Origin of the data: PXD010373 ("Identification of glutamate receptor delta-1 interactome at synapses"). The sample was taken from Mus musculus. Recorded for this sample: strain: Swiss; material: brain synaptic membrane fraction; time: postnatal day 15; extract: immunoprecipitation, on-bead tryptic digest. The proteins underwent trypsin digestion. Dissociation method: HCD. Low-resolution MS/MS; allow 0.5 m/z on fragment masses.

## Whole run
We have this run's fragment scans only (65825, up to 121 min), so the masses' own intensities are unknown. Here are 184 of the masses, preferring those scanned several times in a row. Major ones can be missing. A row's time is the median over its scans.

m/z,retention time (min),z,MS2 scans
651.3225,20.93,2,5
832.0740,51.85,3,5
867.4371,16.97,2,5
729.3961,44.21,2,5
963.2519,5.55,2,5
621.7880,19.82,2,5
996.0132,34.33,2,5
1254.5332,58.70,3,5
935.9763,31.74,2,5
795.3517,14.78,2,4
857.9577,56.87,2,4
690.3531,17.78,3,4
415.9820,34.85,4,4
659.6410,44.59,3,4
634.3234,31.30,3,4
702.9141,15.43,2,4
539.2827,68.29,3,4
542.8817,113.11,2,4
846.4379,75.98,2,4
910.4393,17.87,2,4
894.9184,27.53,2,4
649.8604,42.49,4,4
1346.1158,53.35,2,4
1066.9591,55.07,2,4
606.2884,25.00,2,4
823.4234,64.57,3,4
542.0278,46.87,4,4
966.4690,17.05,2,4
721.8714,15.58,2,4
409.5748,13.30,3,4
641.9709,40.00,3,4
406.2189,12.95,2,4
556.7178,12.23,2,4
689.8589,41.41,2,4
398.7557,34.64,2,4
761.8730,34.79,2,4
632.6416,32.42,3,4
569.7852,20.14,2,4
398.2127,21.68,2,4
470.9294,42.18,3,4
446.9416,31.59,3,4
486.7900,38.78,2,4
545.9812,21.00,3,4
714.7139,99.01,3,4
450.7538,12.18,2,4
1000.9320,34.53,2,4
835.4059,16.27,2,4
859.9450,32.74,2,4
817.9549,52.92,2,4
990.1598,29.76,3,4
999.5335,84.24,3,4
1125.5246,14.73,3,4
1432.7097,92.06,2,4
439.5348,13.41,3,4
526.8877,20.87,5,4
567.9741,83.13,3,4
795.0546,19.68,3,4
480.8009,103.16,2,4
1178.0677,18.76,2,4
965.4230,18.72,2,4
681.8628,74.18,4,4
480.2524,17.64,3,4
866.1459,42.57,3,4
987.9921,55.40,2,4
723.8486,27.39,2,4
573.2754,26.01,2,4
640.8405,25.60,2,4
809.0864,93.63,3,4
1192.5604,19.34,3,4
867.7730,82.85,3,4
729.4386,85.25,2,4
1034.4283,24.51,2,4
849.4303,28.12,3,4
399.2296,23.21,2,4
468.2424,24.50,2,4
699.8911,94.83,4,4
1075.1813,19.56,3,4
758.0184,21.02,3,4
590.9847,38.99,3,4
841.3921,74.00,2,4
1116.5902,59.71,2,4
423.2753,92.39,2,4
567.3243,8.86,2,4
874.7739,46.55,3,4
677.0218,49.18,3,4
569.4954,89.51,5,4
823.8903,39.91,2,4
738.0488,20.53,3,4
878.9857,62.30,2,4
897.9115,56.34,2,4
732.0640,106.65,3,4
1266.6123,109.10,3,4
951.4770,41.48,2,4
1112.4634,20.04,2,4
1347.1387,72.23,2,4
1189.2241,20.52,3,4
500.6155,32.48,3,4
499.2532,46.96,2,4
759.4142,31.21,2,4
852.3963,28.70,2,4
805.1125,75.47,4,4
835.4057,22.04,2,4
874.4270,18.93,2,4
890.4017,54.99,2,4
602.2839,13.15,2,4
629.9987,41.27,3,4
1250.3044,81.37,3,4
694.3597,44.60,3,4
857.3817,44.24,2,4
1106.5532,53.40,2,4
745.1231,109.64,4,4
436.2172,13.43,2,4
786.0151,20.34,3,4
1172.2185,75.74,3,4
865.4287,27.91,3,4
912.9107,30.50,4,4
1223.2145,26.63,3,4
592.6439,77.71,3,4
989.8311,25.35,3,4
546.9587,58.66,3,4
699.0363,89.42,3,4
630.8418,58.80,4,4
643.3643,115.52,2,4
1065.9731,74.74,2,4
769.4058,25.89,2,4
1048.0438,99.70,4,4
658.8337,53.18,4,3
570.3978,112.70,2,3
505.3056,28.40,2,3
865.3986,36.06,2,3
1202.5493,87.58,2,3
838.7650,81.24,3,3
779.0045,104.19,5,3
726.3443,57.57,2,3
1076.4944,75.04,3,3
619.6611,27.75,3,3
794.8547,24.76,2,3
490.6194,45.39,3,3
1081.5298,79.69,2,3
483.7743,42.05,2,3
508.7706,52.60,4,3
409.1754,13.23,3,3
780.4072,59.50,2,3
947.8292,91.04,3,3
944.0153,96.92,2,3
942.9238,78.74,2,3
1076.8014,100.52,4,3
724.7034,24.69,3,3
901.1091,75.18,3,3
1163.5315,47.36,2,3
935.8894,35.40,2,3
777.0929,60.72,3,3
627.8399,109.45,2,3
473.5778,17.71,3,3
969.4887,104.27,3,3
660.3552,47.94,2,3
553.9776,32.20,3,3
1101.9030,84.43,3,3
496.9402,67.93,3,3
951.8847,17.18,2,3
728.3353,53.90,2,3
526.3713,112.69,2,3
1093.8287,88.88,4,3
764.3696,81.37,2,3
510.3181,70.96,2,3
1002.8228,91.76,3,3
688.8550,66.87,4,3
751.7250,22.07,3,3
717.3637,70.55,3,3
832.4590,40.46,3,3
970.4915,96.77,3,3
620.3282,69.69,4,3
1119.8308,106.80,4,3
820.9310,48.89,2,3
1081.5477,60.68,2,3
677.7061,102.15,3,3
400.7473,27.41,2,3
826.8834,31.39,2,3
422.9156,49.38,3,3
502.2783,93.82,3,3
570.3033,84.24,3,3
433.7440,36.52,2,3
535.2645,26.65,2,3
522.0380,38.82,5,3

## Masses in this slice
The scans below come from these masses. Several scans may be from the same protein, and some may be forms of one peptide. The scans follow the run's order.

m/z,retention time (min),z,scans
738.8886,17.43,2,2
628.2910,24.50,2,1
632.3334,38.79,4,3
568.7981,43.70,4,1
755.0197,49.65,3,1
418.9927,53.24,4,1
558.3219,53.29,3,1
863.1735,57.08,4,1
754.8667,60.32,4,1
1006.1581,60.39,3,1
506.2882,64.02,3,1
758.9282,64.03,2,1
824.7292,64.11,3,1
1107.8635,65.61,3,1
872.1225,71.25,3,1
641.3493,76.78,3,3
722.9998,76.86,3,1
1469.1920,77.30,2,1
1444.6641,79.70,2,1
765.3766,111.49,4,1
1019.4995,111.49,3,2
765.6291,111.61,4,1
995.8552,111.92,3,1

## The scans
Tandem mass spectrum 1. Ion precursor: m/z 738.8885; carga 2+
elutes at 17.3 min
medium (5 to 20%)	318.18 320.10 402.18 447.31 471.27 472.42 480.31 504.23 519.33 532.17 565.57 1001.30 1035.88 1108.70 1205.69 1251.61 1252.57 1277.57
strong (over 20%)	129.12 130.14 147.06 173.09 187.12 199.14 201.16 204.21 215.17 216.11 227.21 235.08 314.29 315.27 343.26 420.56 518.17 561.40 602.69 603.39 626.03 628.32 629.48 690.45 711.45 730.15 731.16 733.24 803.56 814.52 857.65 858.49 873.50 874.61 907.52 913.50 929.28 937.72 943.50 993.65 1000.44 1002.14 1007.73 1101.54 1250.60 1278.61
Fragment ions: 129.12 is y1-H2O, 147.06 is y1, 199.14 is a2, 204.21 is y2, 227.21 is b2, 314.29 is b3, 402.18 is y4-H2O, 626.03 is y12²⁺, 628.32 is y6, 730.15 is p-H2O²⁺, 814.52 is y8, 913.50 is y9, 1250.60 is y12, 1251.61 is y12 isotope
Proposed sequence: LLSSYVSVHAESGK [almost certain, 98%]
Protein: Protocadherin alpha-4 (Pcdha4, O88689) (or a close relative)

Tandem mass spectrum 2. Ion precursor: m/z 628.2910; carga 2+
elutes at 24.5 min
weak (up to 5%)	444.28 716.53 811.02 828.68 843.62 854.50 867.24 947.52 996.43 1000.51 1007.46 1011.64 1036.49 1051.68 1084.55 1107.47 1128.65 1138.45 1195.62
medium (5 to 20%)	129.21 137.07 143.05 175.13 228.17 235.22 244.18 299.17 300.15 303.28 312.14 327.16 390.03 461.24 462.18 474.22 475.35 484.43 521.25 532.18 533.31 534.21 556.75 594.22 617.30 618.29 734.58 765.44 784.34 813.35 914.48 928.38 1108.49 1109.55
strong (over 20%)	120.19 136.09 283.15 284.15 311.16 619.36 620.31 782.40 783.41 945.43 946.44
Fragment ions: 136.09 is imm Y, 175.13 is y1, 283.15 is a2, 303.28 is y2, 311.16 is b2, 390.03 is y3, 444.28 is y4-NH3, 461.24 is y4, 474.22 is b3, 532.18 is y5, 765.44 is y7-NH3, 782.40 is y7, 928.38 is y8-NH3, 945.43 is y8, 1108.49 is y9
Proposed sequence: FYYYSAASQR [almost certain, 99%]
Protein: Rho GTPase-activating protein 39 (Arhgap39, P59281)

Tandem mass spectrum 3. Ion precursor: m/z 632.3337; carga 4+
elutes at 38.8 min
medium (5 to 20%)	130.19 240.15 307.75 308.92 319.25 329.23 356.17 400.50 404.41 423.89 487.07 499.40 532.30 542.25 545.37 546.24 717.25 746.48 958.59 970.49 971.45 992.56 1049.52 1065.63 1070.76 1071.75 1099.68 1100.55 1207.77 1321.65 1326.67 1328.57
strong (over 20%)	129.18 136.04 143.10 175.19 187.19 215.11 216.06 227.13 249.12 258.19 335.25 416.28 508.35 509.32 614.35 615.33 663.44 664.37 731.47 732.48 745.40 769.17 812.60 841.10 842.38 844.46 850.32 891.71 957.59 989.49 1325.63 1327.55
Fragment ions: 129.18 is y1-H2O, 258.19 is y2-H2O, 307.75 is b5²⁺, 423.89 is b7²⁺, 499.40 is b4, 542.25 is y14³⁺, 545.37 is y4, 614.35 is b5, 615.33 is b5 isotope, 731.47 is y6, 745.40 is b6, 746.48 is b6 isotope, 769.17 is y13²⁺, 812.60 is y14²⁺, 841.10 is y15²⁺, 842.38 is b15²⁺, 844.46 is y7, 891.71 is y16²⁺, 957.59 is y8, 958.59 is y8 isotope, 1049.52 is a10, 1070.76 is y9, 1071.75 is y9 isotope, 1207.77 is y10, 1321.65 is y11
Proposed sequence: LRQTDMTGSSQNHLLLDALREK [almost certain, 99%]
Protein: Kinesin-like protein KIF21B (Kif21b, Q9QXL1)

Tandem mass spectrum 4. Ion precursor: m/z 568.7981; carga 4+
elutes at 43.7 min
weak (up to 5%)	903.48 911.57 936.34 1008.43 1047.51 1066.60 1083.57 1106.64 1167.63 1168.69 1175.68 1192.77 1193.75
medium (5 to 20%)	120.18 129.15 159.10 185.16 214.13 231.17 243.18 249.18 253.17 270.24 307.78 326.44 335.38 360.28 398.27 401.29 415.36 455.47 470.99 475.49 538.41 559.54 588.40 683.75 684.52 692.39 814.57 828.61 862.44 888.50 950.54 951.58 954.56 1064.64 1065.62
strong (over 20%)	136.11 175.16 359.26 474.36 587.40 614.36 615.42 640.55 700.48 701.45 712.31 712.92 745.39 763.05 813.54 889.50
Fragment ions: 175.16 is y1, 253.17 is b2-NH3, 270.24 is b2, 307.78 is b5²⁺, 359.26 is y3, 360.28 is y3 isotope, 398.27 is b3, 474.36 is y4, 587.40 is y5, 614.36 is b5, 615.42 is b5 isotope, 640.55 is y11²⁺, 700.48 is y6, 701.45 is y6 isotope, 712.31 is y13²⁺, 745.39 is b6, 763.05 is y14²⁺, 813.54 is y7, 814.57 is y7 isotope, 828.61 is y15²⁺, 889.50 is b16-H2O²⁺, 903.48 is b8, 936.34 is y17²⁺, 950.54 is y8, 951.58 is y8 isotope, 1064.64 is y9, 1175.68 is y10-NH3, 1192.77 is y10, 1193.75 is y10 isotope
Proposed sequence: LRQTDMTGSSQNHLLLDALR via the M+3 peak [more likely than not, 75%]; or LRQTDMTGSSQN(+0.98)HLLLDALR via the M+2 peak [less likely, 10%]
Deamidation and a 13C precursor both add about 1 Da.
Protein: Kinesin-like protein KIF21B (Kif21b, Q9QXL1)

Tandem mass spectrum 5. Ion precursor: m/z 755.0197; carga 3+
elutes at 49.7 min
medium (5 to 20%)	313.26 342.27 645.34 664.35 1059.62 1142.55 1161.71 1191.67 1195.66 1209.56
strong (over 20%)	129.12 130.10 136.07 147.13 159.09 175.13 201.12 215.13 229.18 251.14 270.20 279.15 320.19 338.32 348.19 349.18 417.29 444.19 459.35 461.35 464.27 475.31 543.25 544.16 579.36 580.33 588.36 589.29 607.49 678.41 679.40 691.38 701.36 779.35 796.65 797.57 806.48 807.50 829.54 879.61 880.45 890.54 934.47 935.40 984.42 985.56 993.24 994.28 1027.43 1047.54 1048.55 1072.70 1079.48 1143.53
Fragment ions: 136.07 is imm Y, 175.13 is y1, 251.14 is a2, 279.15 is b2, 320.19 is y2-H2O, 338.32 is y2, 475.31 is y3, 580.33 is y10²⁺, 588.36 is y4, 701.36 is y5, 829.54 is y6, 993.24 is y16²⁺, 1072.70 is y9, 1142.55 is y10-NH3, 1191.67 is b9
Proposed sequence: DYEVYRDYSADGQLLHYR [almost certain, 99%]
Protein: Rho GTPase-activating protein 39 (Arhgap39, P59281)

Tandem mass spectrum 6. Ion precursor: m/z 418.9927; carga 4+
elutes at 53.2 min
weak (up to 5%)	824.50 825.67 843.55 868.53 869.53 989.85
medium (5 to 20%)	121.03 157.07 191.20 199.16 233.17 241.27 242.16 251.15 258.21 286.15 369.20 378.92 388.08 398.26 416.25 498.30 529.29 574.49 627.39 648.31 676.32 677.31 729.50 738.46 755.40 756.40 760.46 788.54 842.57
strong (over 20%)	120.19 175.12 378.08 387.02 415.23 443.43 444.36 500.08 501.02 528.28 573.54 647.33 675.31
Fragment ions: 120.19 is imm F, 157.07 is y1-H2O, 175.12 is y1, 286.15 is b2, 387.02 is y6²⁺, 398.26 is b3-NH3, 415.23 is b3, 416.25 is b3 isotope, 443.43 is y7²⁺, 498.30 is y4-NH3, 500.08 is y8²⁺, 528.28 is b4, 529.29 is b4 isotope, 573.54 is y9²⁺, 627.39 is y5-NH3, 647.33 is a5, 675.31 is b5, 676.32 is b5 isotope, 755.40 is y6-NH3, 756.40 is y6-NH3 isotope, 760.46 is a6, 788.54 is b6, 868.53 is y7-NH3
Proposed sequence: REELFLLQEALRR [almost certain, 99%]
Protein: Kinesin-like protein KIF21B (Kif21b, Q9QXL1)

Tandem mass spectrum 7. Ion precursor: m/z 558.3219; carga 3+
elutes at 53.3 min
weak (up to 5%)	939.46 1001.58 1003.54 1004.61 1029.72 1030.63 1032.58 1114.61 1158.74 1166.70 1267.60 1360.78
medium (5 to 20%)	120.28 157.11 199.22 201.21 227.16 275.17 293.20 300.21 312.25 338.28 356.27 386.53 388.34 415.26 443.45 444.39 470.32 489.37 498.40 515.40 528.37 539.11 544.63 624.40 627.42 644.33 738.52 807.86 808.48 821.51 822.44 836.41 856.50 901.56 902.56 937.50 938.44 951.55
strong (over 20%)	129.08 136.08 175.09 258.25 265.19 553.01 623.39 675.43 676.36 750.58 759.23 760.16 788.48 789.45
The same neutral mass as scan 6, in a different charge state and at about the same time. The peaks in common include that scan's b3, b4, b5, b6, y1 and y7²⁺.
Fragment ions: 129.08 is a1, 157.11 is y1-H2O, 175.09 is y1, 338.28 is b5²⁺, 415.26 is b3, 443.45 is y7²⁺, 498.40 is y4-NH3, 515.40 is y4, 528.37 is b4, 627.42 is y5-NH3, 644.33 is y5, 675.43 is b5, 759.23 is y12²⁺, 788.48 is b6, 901.56 is b7, 1029.72 is b8, 1158.74 is b9
Proposed sequence: REELFLLQEALRR [almost certain, 99%]
Protein: Kinesin-like protein KIF21B (Kif21b, Q9QXL1)

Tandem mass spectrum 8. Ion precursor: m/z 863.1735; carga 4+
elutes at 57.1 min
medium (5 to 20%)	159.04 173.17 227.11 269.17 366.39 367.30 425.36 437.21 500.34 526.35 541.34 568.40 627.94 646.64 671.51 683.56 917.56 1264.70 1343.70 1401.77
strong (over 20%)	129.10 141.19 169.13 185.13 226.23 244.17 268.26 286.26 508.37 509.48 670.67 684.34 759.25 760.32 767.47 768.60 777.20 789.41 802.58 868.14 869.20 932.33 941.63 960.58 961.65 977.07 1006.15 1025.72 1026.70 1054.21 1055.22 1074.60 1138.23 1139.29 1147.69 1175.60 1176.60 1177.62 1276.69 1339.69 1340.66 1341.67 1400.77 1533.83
Fragment ions: 129.10 is y1-H2O, 141.19 is b2-H2O, 159.04 is b2, 286.26 is y2-NH3, 366.39 is y6²⁺, 500.34 is b5, 509.48 is b10²⁺, 683.56 is y12²⁺, 684.34 is y20³⁺, 759.25 is y23³⁺, 767.47 is y14²⁺, 802.58 is y7, 868.14 is y17²⁺, 917.56 is y8, 941.63 is y18²⁺, 960.58 is b9, 961.65 is b9 isotope, 977.07 is y19²⁺, 1025.72 is y20²⁺, 1054.21 is y21²⁺, 1074.60 is y32³⁺, 1138.23 is y23²⁺, 1147.69 is a12, 1175.60 is b12, 1176.60 is b12 isotope, 1264.70 is y11, 1343.70 is b14, 1400.77 is b15, 1401.77 is b15 isotope, 1533.83 is y14
Proposed sequence: ASARNPYSLGASPAGPAFGGSPATSMEDASEVIRK [almost certain, 99%]
Protein: Kinesin-like protein KIF21B (Kif21b, Q9QXL1)

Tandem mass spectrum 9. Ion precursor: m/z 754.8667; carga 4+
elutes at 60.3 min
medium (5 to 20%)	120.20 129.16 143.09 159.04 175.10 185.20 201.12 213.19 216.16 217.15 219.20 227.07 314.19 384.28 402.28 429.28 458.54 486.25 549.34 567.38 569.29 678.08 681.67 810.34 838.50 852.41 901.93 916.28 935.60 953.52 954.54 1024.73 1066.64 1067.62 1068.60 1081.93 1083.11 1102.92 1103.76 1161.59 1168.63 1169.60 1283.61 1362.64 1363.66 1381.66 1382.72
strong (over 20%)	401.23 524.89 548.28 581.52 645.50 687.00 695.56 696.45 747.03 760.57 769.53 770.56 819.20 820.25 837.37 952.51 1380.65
Fragment ions: 120.20 is imm F, 129.16 is a1, 175.10 is y1, 201.12 is y3²⁺, 384.28 is y3-NH3, 401.23 is y3, 402.28 is y3 isotope, 524.89 is b10²⁺, 548.28 is y4, 549.34 is y4 isotope, 581.52 is b11²⁺, 645.50 is b12²⁺, 687.00 is b13-H2O²⁺, 695.56 is y5 or b13²⁺, 760.57 is b14-H2O²⁺, 769.53 is b14²⁺, 819.20 is b15²⁺, 837.37 is b8, 838.50 is b8 isotope, 935.60 is y8-NH3, 952.51 is y8, 953.52 is y8 isotope, 1161.59 is b11 or b22²⁺, 1168.63 is y10, 1283.61 is y11, 1362.64 is y12-H2O, 1380.65 is y12, 1381.66 is y12 isotope
Proposed sequence: RPSGSQHSPNLQTFVPDTDGTVFFPER [almost certain, 99%]
Protein: Rho GTPase-activating protein 39 (Arhgap39, P59281)

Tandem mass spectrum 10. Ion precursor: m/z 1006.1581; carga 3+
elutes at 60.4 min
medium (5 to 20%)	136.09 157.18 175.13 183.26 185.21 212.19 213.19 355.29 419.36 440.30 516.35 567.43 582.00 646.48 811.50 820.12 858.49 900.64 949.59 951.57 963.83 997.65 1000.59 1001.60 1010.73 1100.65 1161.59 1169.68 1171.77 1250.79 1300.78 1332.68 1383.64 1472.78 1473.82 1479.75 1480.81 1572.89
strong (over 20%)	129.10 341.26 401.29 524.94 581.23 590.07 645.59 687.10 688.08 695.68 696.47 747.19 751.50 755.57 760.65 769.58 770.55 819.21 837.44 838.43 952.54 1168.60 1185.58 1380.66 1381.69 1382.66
Same neutral mass as scan 9, in a different charge state and at about the same time. The peaks in common include that scan's b12²⁺, b14²⁺, b15²⁺, y1, y3, y8, y10 and y12.
Fragment ions: 129.10 is a1, 157.18 is y1-H2O, 175.13 is y1, 341.26 is b3, 401.29 is y3, 419.36 is b8²⁺, 524.94 is b10²⁺, 581.23 is b11²⁺, 645.59 is b12²⁺, 687.10 is b13-H2O²⁺, 760.65 is b14-H2O²⁺, 769.58 is b14²⁺, 819.21 is b15²⁺, 837.44 is b8, 838.43 is b8 isotope, 858.49 is b16-H2O²⁺, 952.54 is y8, 1000.59 is p-H2O³⁺, 1161.59 is b11 or b22²⁺, 1168.60 is y10, 1169.68 is y10 isotope, 1380.66 is y12, 1381.69 is y25²⁺, 1479.75 is y13, 1480.81 is y13 isotope
Proposed sequence: RPSGSQHSPNLQTFVPDTDGTVFFPER [almost certain, 99%]
Protein: Rho GTPase-activating protein 39 (Arhgap39, P59281)

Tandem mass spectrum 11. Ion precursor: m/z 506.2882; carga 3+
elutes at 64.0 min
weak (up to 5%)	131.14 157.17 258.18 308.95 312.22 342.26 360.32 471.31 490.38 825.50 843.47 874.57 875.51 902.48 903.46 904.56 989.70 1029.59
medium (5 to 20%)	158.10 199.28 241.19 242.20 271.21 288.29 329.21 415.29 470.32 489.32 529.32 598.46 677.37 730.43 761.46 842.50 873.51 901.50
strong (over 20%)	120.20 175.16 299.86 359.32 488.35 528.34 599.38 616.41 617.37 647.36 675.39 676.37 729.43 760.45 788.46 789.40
Relative to scan 6, this peptide measures about 156.10 Da lighter. Shared peaks include scan 6's b3, b4, b5, b6 and y1. Moved by the same mass, divided by the ion's charge: scan 6's y6²⁺ to 308.95 (y5²⁺ here).
Fragment ions: 120.20 is imm F, 157.17 is y1-H2O, 158.10 is y1-NH3, 175.16 is y1, 258.18 is a2, 271.21 is y2-NH3, 288.29 is y2, 308.95 is y5²⁺, 342.26 is y3-NH3, 359.32 is y3, 360.32 is y3 isotope, 415.29 is b3, 470.32 is y4-H2O, 488.35 is y4, 489.32 is y4 isotope, 528.34 is b4, 529.32 is b4 isotope, 598.46 is y5-H2O, 599.38 is y5-NH3, 616.41 is y5, 617.37 is y5 isotope, 647.36 is a5, 675.39 is b5, 676.37 is b5 isotope, 729.43 is y6, 730.43 is y6 isotope, 788.46 is b6, 789.40 is b6 isotope, 825.50 is y7-NH3, 842.50 is y7, 843.47 is y7 isotope, 901.50 is b7, 902.48 is b7 isotope, 989.70 is y8, 1029.59 is b8
Proposed sequence: REELFLLQEALR [almost certain, 99%]
Protein: Kinesin-like protein KIF21B (Kif21b, Q9QXL1)

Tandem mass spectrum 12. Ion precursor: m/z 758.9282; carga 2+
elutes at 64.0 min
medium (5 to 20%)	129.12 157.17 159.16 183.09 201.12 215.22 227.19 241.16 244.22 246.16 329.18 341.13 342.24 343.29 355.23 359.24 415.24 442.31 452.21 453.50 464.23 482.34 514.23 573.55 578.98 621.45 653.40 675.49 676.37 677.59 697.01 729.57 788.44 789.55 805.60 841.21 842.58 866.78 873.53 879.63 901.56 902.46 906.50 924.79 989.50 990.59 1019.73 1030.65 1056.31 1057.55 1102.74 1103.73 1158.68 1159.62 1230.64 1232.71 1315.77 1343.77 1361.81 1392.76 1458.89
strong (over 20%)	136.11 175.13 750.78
Same neutral mass as scan 11, in a different charge state and at about the same time. Recurring here: scan 11's b5, b6, b7, y1, y3, y6, y7 and y8.
Fragment ions: 129.12 is a1, 157.17 is y1-H2O, 175.13 is y1, 359.24 is y3, 415.24 is b3, 675.49 is b5, 729.57 is y6, 750.78 is p-NH3²⁺, 788.44 is b6, 842.58 is y7, 873.53 is a7, 901.56 is b7, 902.46 is b7 isotope, 989.50 is y8, 990.59 is y8 isotope, 1102.74 is y9, 1158.68 is b9, 1343.77 is y11-NH3
Proposed sequence: REELFLLQEALR [almost certain, 99%]
Protein: Kinesin-like protein KIF21B (Kif21b, Q9QXL1)

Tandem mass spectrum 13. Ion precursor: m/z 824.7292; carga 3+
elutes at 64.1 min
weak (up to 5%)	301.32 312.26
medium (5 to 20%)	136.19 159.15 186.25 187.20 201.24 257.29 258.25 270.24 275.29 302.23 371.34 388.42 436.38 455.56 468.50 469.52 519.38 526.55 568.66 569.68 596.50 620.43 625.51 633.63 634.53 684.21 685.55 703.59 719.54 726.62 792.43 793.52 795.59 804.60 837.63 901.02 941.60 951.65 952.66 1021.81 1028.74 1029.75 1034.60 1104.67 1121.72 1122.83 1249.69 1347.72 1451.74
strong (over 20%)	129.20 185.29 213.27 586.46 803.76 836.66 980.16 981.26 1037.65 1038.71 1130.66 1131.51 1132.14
Fragment ions: 129.20 is y1-H2O, 136.19 is imm Y, 185.29 is a2, 213.27 is b2, 257.29 is y2-H2O, 258.25 is y2-NH3, 270.24 is b3, 275.29 is y2, 388.42 is y3, 519.38 is y4, 625.51 is y10²⁺, 726.62 is y12²⁺, 836.66 is y14²⁺, 901.02 is y15²⁺, 951.65 is y16²⁺, 980.16 is y17²⁺, 1028.74 is y18-H2O²⁺, 1037.65 is y18²⁺, 1121.72 is y20-H2O²⁺, 1130.66 is y20²⁺, 1249.69 is y10, 1347.72 is y11-NH3, 1451.74 is y12
Proposed sequence: VIGEDGTEGYSDLFRENAMLQK [almost certain, 99%]
Protein: Kinesin-like protein KIF21B (Kif21b, Q9QXL1)

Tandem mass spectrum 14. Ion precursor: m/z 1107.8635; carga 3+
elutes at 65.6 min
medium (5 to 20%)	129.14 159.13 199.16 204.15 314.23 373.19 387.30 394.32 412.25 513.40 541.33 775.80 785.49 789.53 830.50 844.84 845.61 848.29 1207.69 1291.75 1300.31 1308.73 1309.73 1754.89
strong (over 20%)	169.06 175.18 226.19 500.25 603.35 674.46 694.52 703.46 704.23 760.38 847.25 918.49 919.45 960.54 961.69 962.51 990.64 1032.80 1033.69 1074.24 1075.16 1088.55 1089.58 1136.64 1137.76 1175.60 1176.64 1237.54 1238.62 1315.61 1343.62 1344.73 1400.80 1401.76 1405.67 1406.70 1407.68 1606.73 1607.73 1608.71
Against scan 8, the neutral mass is about 128.10 Da lighter. The peaks in common include scan 8's b2, b5, b9, b12, b14 and b15. Moved by the same mass, divided by the ion's charge: scan 8's y7 to 674.46 (y6 here), y8 to 789.53 (y7 here), y11 to 1136.64 (y10 here), y14 to 1405.67 (y13 here), y14²⁺ to 703.46 (y13²⁺ here).
Fragment ions: 159.13 is b2, 175.18 is y1, 387.30 is y3, 500.25 is b5, 603.35 is y5, 674.46 is y6, 703.46 is y13²⁺, 760.38 is b7, 775.80 is b17-H2O²⁺ or y15²⁺, 789.53 is y7, 918.49 is y8, 960.54 is b9, 961.69 is y19²⁺, 1074.24 is y22²⁺, 1088.55 is b11, 1136.64 is y10, 1175.60 is b12, 1176.64 is b12 isotope, 1237.54 is y11, 1238.62 is y11 isotope, 1308.73 is y12, 1315.61 is b28-H2O²⁺ or a14, 1343.62 is b14, 1344.73 is b14 isotope, 1400.80 is b15, 1405.67 is y13, 1406.70 is y13 isotope, 1606.73 is y16, 1607.73 is y16 isotope, 1754.89 is b19-H2O
Proposed sequence: ASARNPYSLGASPAGPAFGGSPATSMEDASEVIR [almost certain, 99%]
Protein: Kinesin-like protein KIF21B (Kif21b, Q9QXL1)

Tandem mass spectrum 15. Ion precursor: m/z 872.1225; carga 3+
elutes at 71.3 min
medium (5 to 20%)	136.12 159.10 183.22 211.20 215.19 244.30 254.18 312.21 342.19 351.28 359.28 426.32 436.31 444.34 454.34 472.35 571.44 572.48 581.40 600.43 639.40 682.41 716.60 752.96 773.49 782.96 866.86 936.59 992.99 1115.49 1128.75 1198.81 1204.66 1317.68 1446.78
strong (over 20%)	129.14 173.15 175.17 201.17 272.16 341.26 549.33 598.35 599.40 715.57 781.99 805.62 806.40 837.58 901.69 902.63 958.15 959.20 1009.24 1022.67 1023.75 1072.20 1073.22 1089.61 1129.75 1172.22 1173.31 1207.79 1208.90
Fragment ions: 136.12 is imm Y, 173.15 is a2, 175.17 is y1, 183.22 is b2-H2O, 201.17 is b2, 244.30 is a3, 254.18 is b3-H2O, 272.16 is b3, 341.26 is b4-H2O, 359.28 is b4, 444.34 is a5, 454.34 is b5-H2O, 472.35 is b5, 571.44 is b6, 581.40 is y4-NH3, 598.35 is y4, 599.40 is y4 isotope, 639.40 is y16³⁺, 682.41 is b7-H2O or y17³⁺, 715.57 is y12²⁺, 752.96 is y19³⁺, 781.99 is y20³⁺, 805.62 is y21³⁺, 837.58 is y14²⁺, 901.69 is y15²⁺, 958.15 is y16²⁺, 1009.24 is b19²⁺, 1022.67 is y17²⁺, 1072.20 is y18²⁺, 1128.75 is y19²⁺, 1172.22 is y20²⁺, 1198.81 is y21-H2O²⁺ or y9-H2O, 1207.79 is y21²⁺
Proposed sequence: SLASLVEIKEDGVGFSIRDPYYR [almost certain, 99%]
Protein: Kinesin-like protein KIF21B (Kif21b, Q9QXL1)

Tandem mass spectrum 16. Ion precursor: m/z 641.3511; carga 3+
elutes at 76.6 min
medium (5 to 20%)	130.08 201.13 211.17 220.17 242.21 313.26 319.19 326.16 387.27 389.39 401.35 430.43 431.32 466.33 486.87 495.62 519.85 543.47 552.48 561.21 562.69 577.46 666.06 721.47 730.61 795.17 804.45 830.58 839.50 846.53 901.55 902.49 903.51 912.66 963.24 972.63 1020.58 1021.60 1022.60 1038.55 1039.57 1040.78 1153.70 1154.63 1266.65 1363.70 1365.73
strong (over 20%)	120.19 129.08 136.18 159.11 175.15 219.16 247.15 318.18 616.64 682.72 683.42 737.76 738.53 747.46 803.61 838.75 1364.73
Fragment ions: 120.19 is imm F, 175.15 is y1, 201.13 is y3²⁺, 219.16 is a2, 247.15 is b2, 318.18 is b3, 401.35 is y3, 519.85 is y8²⁺, 577.46 is y9²⁺, 682.72 is y11²⁺, 838.75 is y14²⁺, 901.55 is y7, 902.49 is y7 isotope, 1020.58 is y8-H2O, 1021.60 is b9, 1038.55 is y8, 1153.70 is y9, 1154.63 is y9 isotope, 1266.65 is y10, 1363.70 is y11
Proposed sequence: VFALQPLDHEELELLR [almost certain, 99%]
Protein: Protocadherin alpha-4 (Pcdha4, O88689)

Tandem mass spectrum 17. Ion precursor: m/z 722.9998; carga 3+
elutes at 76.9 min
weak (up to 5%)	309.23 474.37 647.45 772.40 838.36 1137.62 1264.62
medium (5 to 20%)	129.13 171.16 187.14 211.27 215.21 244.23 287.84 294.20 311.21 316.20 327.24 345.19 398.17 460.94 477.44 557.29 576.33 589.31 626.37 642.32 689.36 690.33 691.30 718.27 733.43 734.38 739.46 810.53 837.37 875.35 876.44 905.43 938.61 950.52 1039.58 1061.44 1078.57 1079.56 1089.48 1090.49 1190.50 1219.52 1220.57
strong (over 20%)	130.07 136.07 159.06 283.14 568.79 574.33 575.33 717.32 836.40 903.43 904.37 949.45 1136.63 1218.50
Fragment ions: 129.13 is a1, 130.07 is b2²⁺, 159.06 is imm W, 244.23 is y2-H2O, 287.84 is y5²⁺, 327.24 is b3-H2O, 474.37 is b4, 557.29 is y5-NH3, 574.33 is y5, 575.33 is y5 isotope, 589.31 is b5, 689.36 is y6, 690.33 is y6 isotope, 836.40 is y7, 837.37 is y7 isotope, 903.43 is b7, 904.37 is b7 isotope, 949.45 is y8, 950.52 is y8 isotope, 1078.57 is y9, 1079.56 is y9 isotope, 1089.48 is b8, 1090.49 is b8 isotope, 1218.50 is b9, 1219.52 is b9 isotope, 1264.62 is y10
Proposed sequence: RTSEDQWWELFDPNTSR [almost certain, 99%]
Protein: Rho GTPase-activating protein 39 (Arhgap39, P59281)

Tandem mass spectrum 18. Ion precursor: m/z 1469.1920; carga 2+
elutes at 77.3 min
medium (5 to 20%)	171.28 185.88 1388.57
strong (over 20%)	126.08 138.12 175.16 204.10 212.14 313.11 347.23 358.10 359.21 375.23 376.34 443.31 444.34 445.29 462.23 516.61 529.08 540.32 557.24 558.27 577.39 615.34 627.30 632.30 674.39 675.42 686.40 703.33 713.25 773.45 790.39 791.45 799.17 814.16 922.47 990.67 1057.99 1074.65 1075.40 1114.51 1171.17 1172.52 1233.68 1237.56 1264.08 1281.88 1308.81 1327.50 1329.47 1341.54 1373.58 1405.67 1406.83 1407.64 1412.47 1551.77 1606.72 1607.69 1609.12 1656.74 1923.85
Fragment ions: 175.16 is y1, 212.14 is b2, 347.23 is a3, 358.10 is b3-NH3, 375.23 is b3, 462.23 is b4, 557.24 is b5-H2O, 558.27 is b5-NH3, 615.34 is b6-NH3, 632.30 is b6, 674.39 is y6, 675.42 is y6 isotope, 686.40 is b7-NH3, 703.33 is b7, 773.45 is b8-NH3, 790.39 is b8, 1237.56 is y11, 1281.88 is y27²⁺, 1308.81 is y12, 1388.57 is y13-NH3, 1405.67 is y13, 1406.83 is y13 isotope, 1606.72 is y16, 1607.69 is y16 isotope
Proposed sequence: NPYSLGASPAGPAFGGSPATSMEDASEVIR via the M+1 peak [highly likely, 90%]
Protein: Kinesin-like protein KIF21B (Kif21b, Q9QXL1)

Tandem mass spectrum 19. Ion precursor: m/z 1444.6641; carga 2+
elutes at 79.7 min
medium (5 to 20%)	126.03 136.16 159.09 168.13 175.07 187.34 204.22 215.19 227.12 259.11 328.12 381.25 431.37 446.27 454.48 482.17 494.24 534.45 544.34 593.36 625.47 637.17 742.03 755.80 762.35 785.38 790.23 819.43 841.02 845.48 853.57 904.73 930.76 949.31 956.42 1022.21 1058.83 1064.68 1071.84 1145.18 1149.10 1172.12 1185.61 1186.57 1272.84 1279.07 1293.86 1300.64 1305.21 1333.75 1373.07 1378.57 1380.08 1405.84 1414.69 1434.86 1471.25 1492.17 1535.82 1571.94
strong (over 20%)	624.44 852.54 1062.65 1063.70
Fragment ions: 136.16 is imm Y, 159.09 is imm W, 175.07 is y1, 446.27 is b4, 624.44 is y6, 625.47 is y6 isotope, 852.54 is y8, 853.57 is y8 isotope, 1062.65 is y10, 1063.70 is y10 isotope, 1272.84 is y13-NH3
Proposed sequence: GSWDSQQDGSGYESDGAVPLPMPGPVVR [highly likely, 90%]
Protein: Rho GTPase-activating protein 39 (Arhgap39, P59281)

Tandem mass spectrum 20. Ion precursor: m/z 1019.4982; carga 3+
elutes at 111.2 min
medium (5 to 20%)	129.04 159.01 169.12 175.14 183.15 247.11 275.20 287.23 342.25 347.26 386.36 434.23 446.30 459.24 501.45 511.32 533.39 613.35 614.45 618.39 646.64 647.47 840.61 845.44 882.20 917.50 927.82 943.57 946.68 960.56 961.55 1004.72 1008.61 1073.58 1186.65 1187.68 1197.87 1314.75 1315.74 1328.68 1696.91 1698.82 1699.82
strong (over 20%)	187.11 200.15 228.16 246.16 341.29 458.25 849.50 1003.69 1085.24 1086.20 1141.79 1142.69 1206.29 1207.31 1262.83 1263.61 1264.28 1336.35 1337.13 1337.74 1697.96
Fragment ions: 159.01 is a2, 169.12 is b2-H2O, 175.14 is y1, 187.11 is b2, 228.16 is y2-H2O, 246.16 is y2, 287.23 is y5²⁺, 386.36 is b4, 458.25 is y4, 459.24 is y4 isotope, 533.39 is b5, 618.39 is a6, 882.20 is y15²⁺, 917.50 is y8, 946.68 is y16²⁺, 1003.69 is y17²⁺, 1085.24 is y18²⁺, 1141.79 is y19²⁺, 1206.29 is y20²⁺, 1262.83 is y21²⁺, 1336.35 is y22²⁺
Proposed sequence: VSAQFLELYNEEILDLFDSTRDPDAR [almost certain, 99%]
Protein: Kinesin-like protein KIF21B (Kif21b, Q9QXL1)

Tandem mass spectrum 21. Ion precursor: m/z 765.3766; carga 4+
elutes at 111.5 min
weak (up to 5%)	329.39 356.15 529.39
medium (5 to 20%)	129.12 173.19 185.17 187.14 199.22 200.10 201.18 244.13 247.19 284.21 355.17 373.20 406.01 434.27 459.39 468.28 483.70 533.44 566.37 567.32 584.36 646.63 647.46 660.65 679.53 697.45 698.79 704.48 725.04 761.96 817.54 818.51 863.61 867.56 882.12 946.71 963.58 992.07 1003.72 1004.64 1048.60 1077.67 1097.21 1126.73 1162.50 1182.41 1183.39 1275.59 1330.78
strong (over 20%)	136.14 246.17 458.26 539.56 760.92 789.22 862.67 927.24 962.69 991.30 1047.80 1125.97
Fragment ions: 136.14 is imm Y, 187.14 is b2, 246.17 is y2, 458.26 is y4, 533.44 is b5, 646.63 is b6 or y11²⁺, 704.48 is y12²⁺, 760.92 is y13²⁺, 817.54 is y14²⁺, 882.12 is y15²⁺, 946.71 is y16²⁺, 1003.72 is y17²⁺, 1162.50 is y10-NH3, 1275.59 is y11-NH3
Proposed sequence: VSAQFLELYNEEILDLFDSTRDPDAR via the M+2 peak [more likely than not, 80%]; or VSAQFLELYN(+0.98)EEILDLFDSTRDPDAR via the M+1 peak [less likely, 10%]; or VSAQ(+0.98)FLELYNEEILDLFDSTRDPDAR via the M+1 peak [less likely, 10%]
Deamidation and a 13C precursor both add about 1 Da.
Protein: Kinesin-like protein KIF21B (Kif21b, Q9QXL1)

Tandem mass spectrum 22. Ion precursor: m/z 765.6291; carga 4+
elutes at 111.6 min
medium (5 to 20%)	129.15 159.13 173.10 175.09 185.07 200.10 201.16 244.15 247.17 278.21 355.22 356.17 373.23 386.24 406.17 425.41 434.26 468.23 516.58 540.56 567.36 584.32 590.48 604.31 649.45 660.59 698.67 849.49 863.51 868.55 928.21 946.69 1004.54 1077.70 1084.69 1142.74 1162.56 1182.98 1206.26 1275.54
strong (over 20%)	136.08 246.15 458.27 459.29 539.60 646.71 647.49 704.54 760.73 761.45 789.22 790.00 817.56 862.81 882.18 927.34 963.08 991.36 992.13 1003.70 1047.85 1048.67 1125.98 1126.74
Fragment ions: 136.08 is imm Y, 159.13 is a2, 175.09 is y1, 246.15 is y2, 278.21 is y5-H2O²⁺, 386.24 is b4, 458.27 is y4, 516.58 is y9²⁺, 590.48 is y10²⁺, 704.54 is y12²⁺, 817.56 is y14²⁺, 882.18 is y15²⁺, 946.69 is y16²⁺, 1003.70 is y17²⁺, 1162.56 is y10-NH3, 1206.26 is y20²⁺, 1275.54 is y11-NH3
Proposed sequence: VSAQFLELYNEEILDLFDSTRDPDAR via the M+3 peak [almost certain, 98%]
Protein: Kinesin-like protein KIF21B (Kif21b, Q9QXL1)

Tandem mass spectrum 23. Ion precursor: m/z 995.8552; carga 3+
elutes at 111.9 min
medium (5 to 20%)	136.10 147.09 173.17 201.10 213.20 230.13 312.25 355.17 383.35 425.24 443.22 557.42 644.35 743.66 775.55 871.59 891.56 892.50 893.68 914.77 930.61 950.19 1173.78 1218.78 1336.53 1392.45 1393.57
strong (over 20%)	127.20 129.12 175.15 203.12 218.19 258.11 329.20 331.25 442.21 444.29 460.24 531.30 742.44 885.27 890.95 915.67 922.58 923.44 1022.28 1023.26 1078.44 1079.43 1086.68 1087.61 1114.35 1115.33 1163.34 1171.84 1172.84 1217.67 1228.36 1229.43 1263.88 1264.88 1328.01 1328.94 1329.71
Fragment ions: 129.12 is y1-H2O, 147.09 is y1, 175.15 is a2, 203.12 is b2, 218.19 is y2, 331.25 is b3 or y3, 442.21 is b4-H2O, 444.29 is y4, 460.24 is b4, 531.30 is b5, 557.42 is y5, 644.35 is b6, 742.44 is y7 or b7-NH3, 871.59 is y8, 885.27 is b16²⁺, 1022.28 is y18²⁺, 1086.68 is y10, 1087.61 is y10 isotope, 1114.35 is y20²⁺, 1171.84 is y21²⁺, 1217.67 is y11, 1218.78 is y11 isotope, 1228.36 is y22²⁺, 1263.88 is y23²⁺, 1392.45 is y25²⁺
Proposed sequence: AMQEAIDAINNRVTQLMSQEANLLLAK [almost certain, 99%]
Protein: Kinesin-like protein KIF21B (Kif21b, Q9QXL1)

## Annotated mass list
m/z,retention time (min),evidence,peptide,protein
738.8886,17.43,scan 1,LLSSYVSVHAESGK,Pcdha4 (or a close relative)
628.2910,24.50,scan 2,FYYYSAASQR,Arhgap39
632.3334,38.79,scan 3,LRQTDMTGSSQNHLLLDALREK,Kif21b
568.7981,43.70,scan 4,LRQTDMTGSSQNHLLLDALR via the M+3 peak (uncertain),Kif21b
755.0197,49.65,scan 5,DYEVYRDYSADGQLLHYR,Arhgap39
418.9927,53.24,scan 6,REELFLLQEALRR,Kif21b
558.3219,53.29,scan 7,REELFLLQEALRR,Kif21b
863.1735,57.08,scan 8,ASARNPYSLGASPAGPAFGGSPATSMEDASEVIRK,Kif21b
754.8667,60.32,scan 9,RPSGSQHSPNLQTFVPDTDGTVFFPER,Arhgap39
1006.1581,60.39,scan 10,RPSGSQHSPNLQTFVPDTDGTVFFPER,Arhgap39
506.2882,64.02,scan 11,REELFLLQEALR,Kif21b
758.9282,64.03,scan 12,REELFLLQEALR,Kif21b
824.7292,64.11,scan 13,VIGEDGTEGYSDLFRENAMLQK,Kif21b
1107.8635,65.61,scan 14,ASARNPYSLGASPAGPAFGGSPATSMEDASEVIR,Kif21b
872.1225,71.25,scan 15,SLASLVEIKEDGVGFSIRDPYYR,Kif21b
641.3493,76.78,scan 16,VFALQPLDHEELELLR,Pcdha4
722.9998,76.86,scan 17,RTSEDQWWELFDPNTSR,Arhgap39
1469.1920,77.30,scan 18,NPYSLGASPAGPAFGGSPATSMEDASEVIR via the M+1 peak,Kif21b
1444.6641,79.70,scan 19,GSWDSQQDGSGYESDGAVPLPMPGPVVR,Arhgap39
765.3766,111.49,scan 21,VSAQFLELYNEEILDLFDSTRDPDAR via the M+2 peak (uncertain),Kif21b
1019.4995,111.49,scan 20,VSAQFLELYNEEILDLFDSTRDPDAR,Kif21b
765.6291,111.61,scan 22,VSAQFLELYNEEILDLFDSTRDPDAR via the M+3 peak,Kif21b
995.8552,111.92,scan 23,AMQEAIDAINNRVTQLMSQEANLLLAK,Kif21b

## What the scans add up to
- Scans 1 and 16: 2 peptides of Protocadherin alpha-4 (Pcdha4, O88689). These scans cover residues 503-532 of its 947 residues. 1 of the peptides could also come from a close relative.
- Scans 2, 5, 9, 10, 17 and 19: 5 peptides of Rho GTPase-activating protein 39 (Arhgap39, P59281). These scans cover residues 63-89, 178-195, 240-266 and 567-594 of its 1107 residues.
- Scans 3, 4, 6, 7, 8, 11, 12, 13, 14, 15, 18, 20, 21, 22 and 23: 11 peptides of Kinesin-like protein KIF21B (Kif21b, Q9QXL1). These scans cover residues 143-168, 409-430, 441-467, 510-544, 948-960, 1063-1084 and 1168-1190 of its 1668 residues.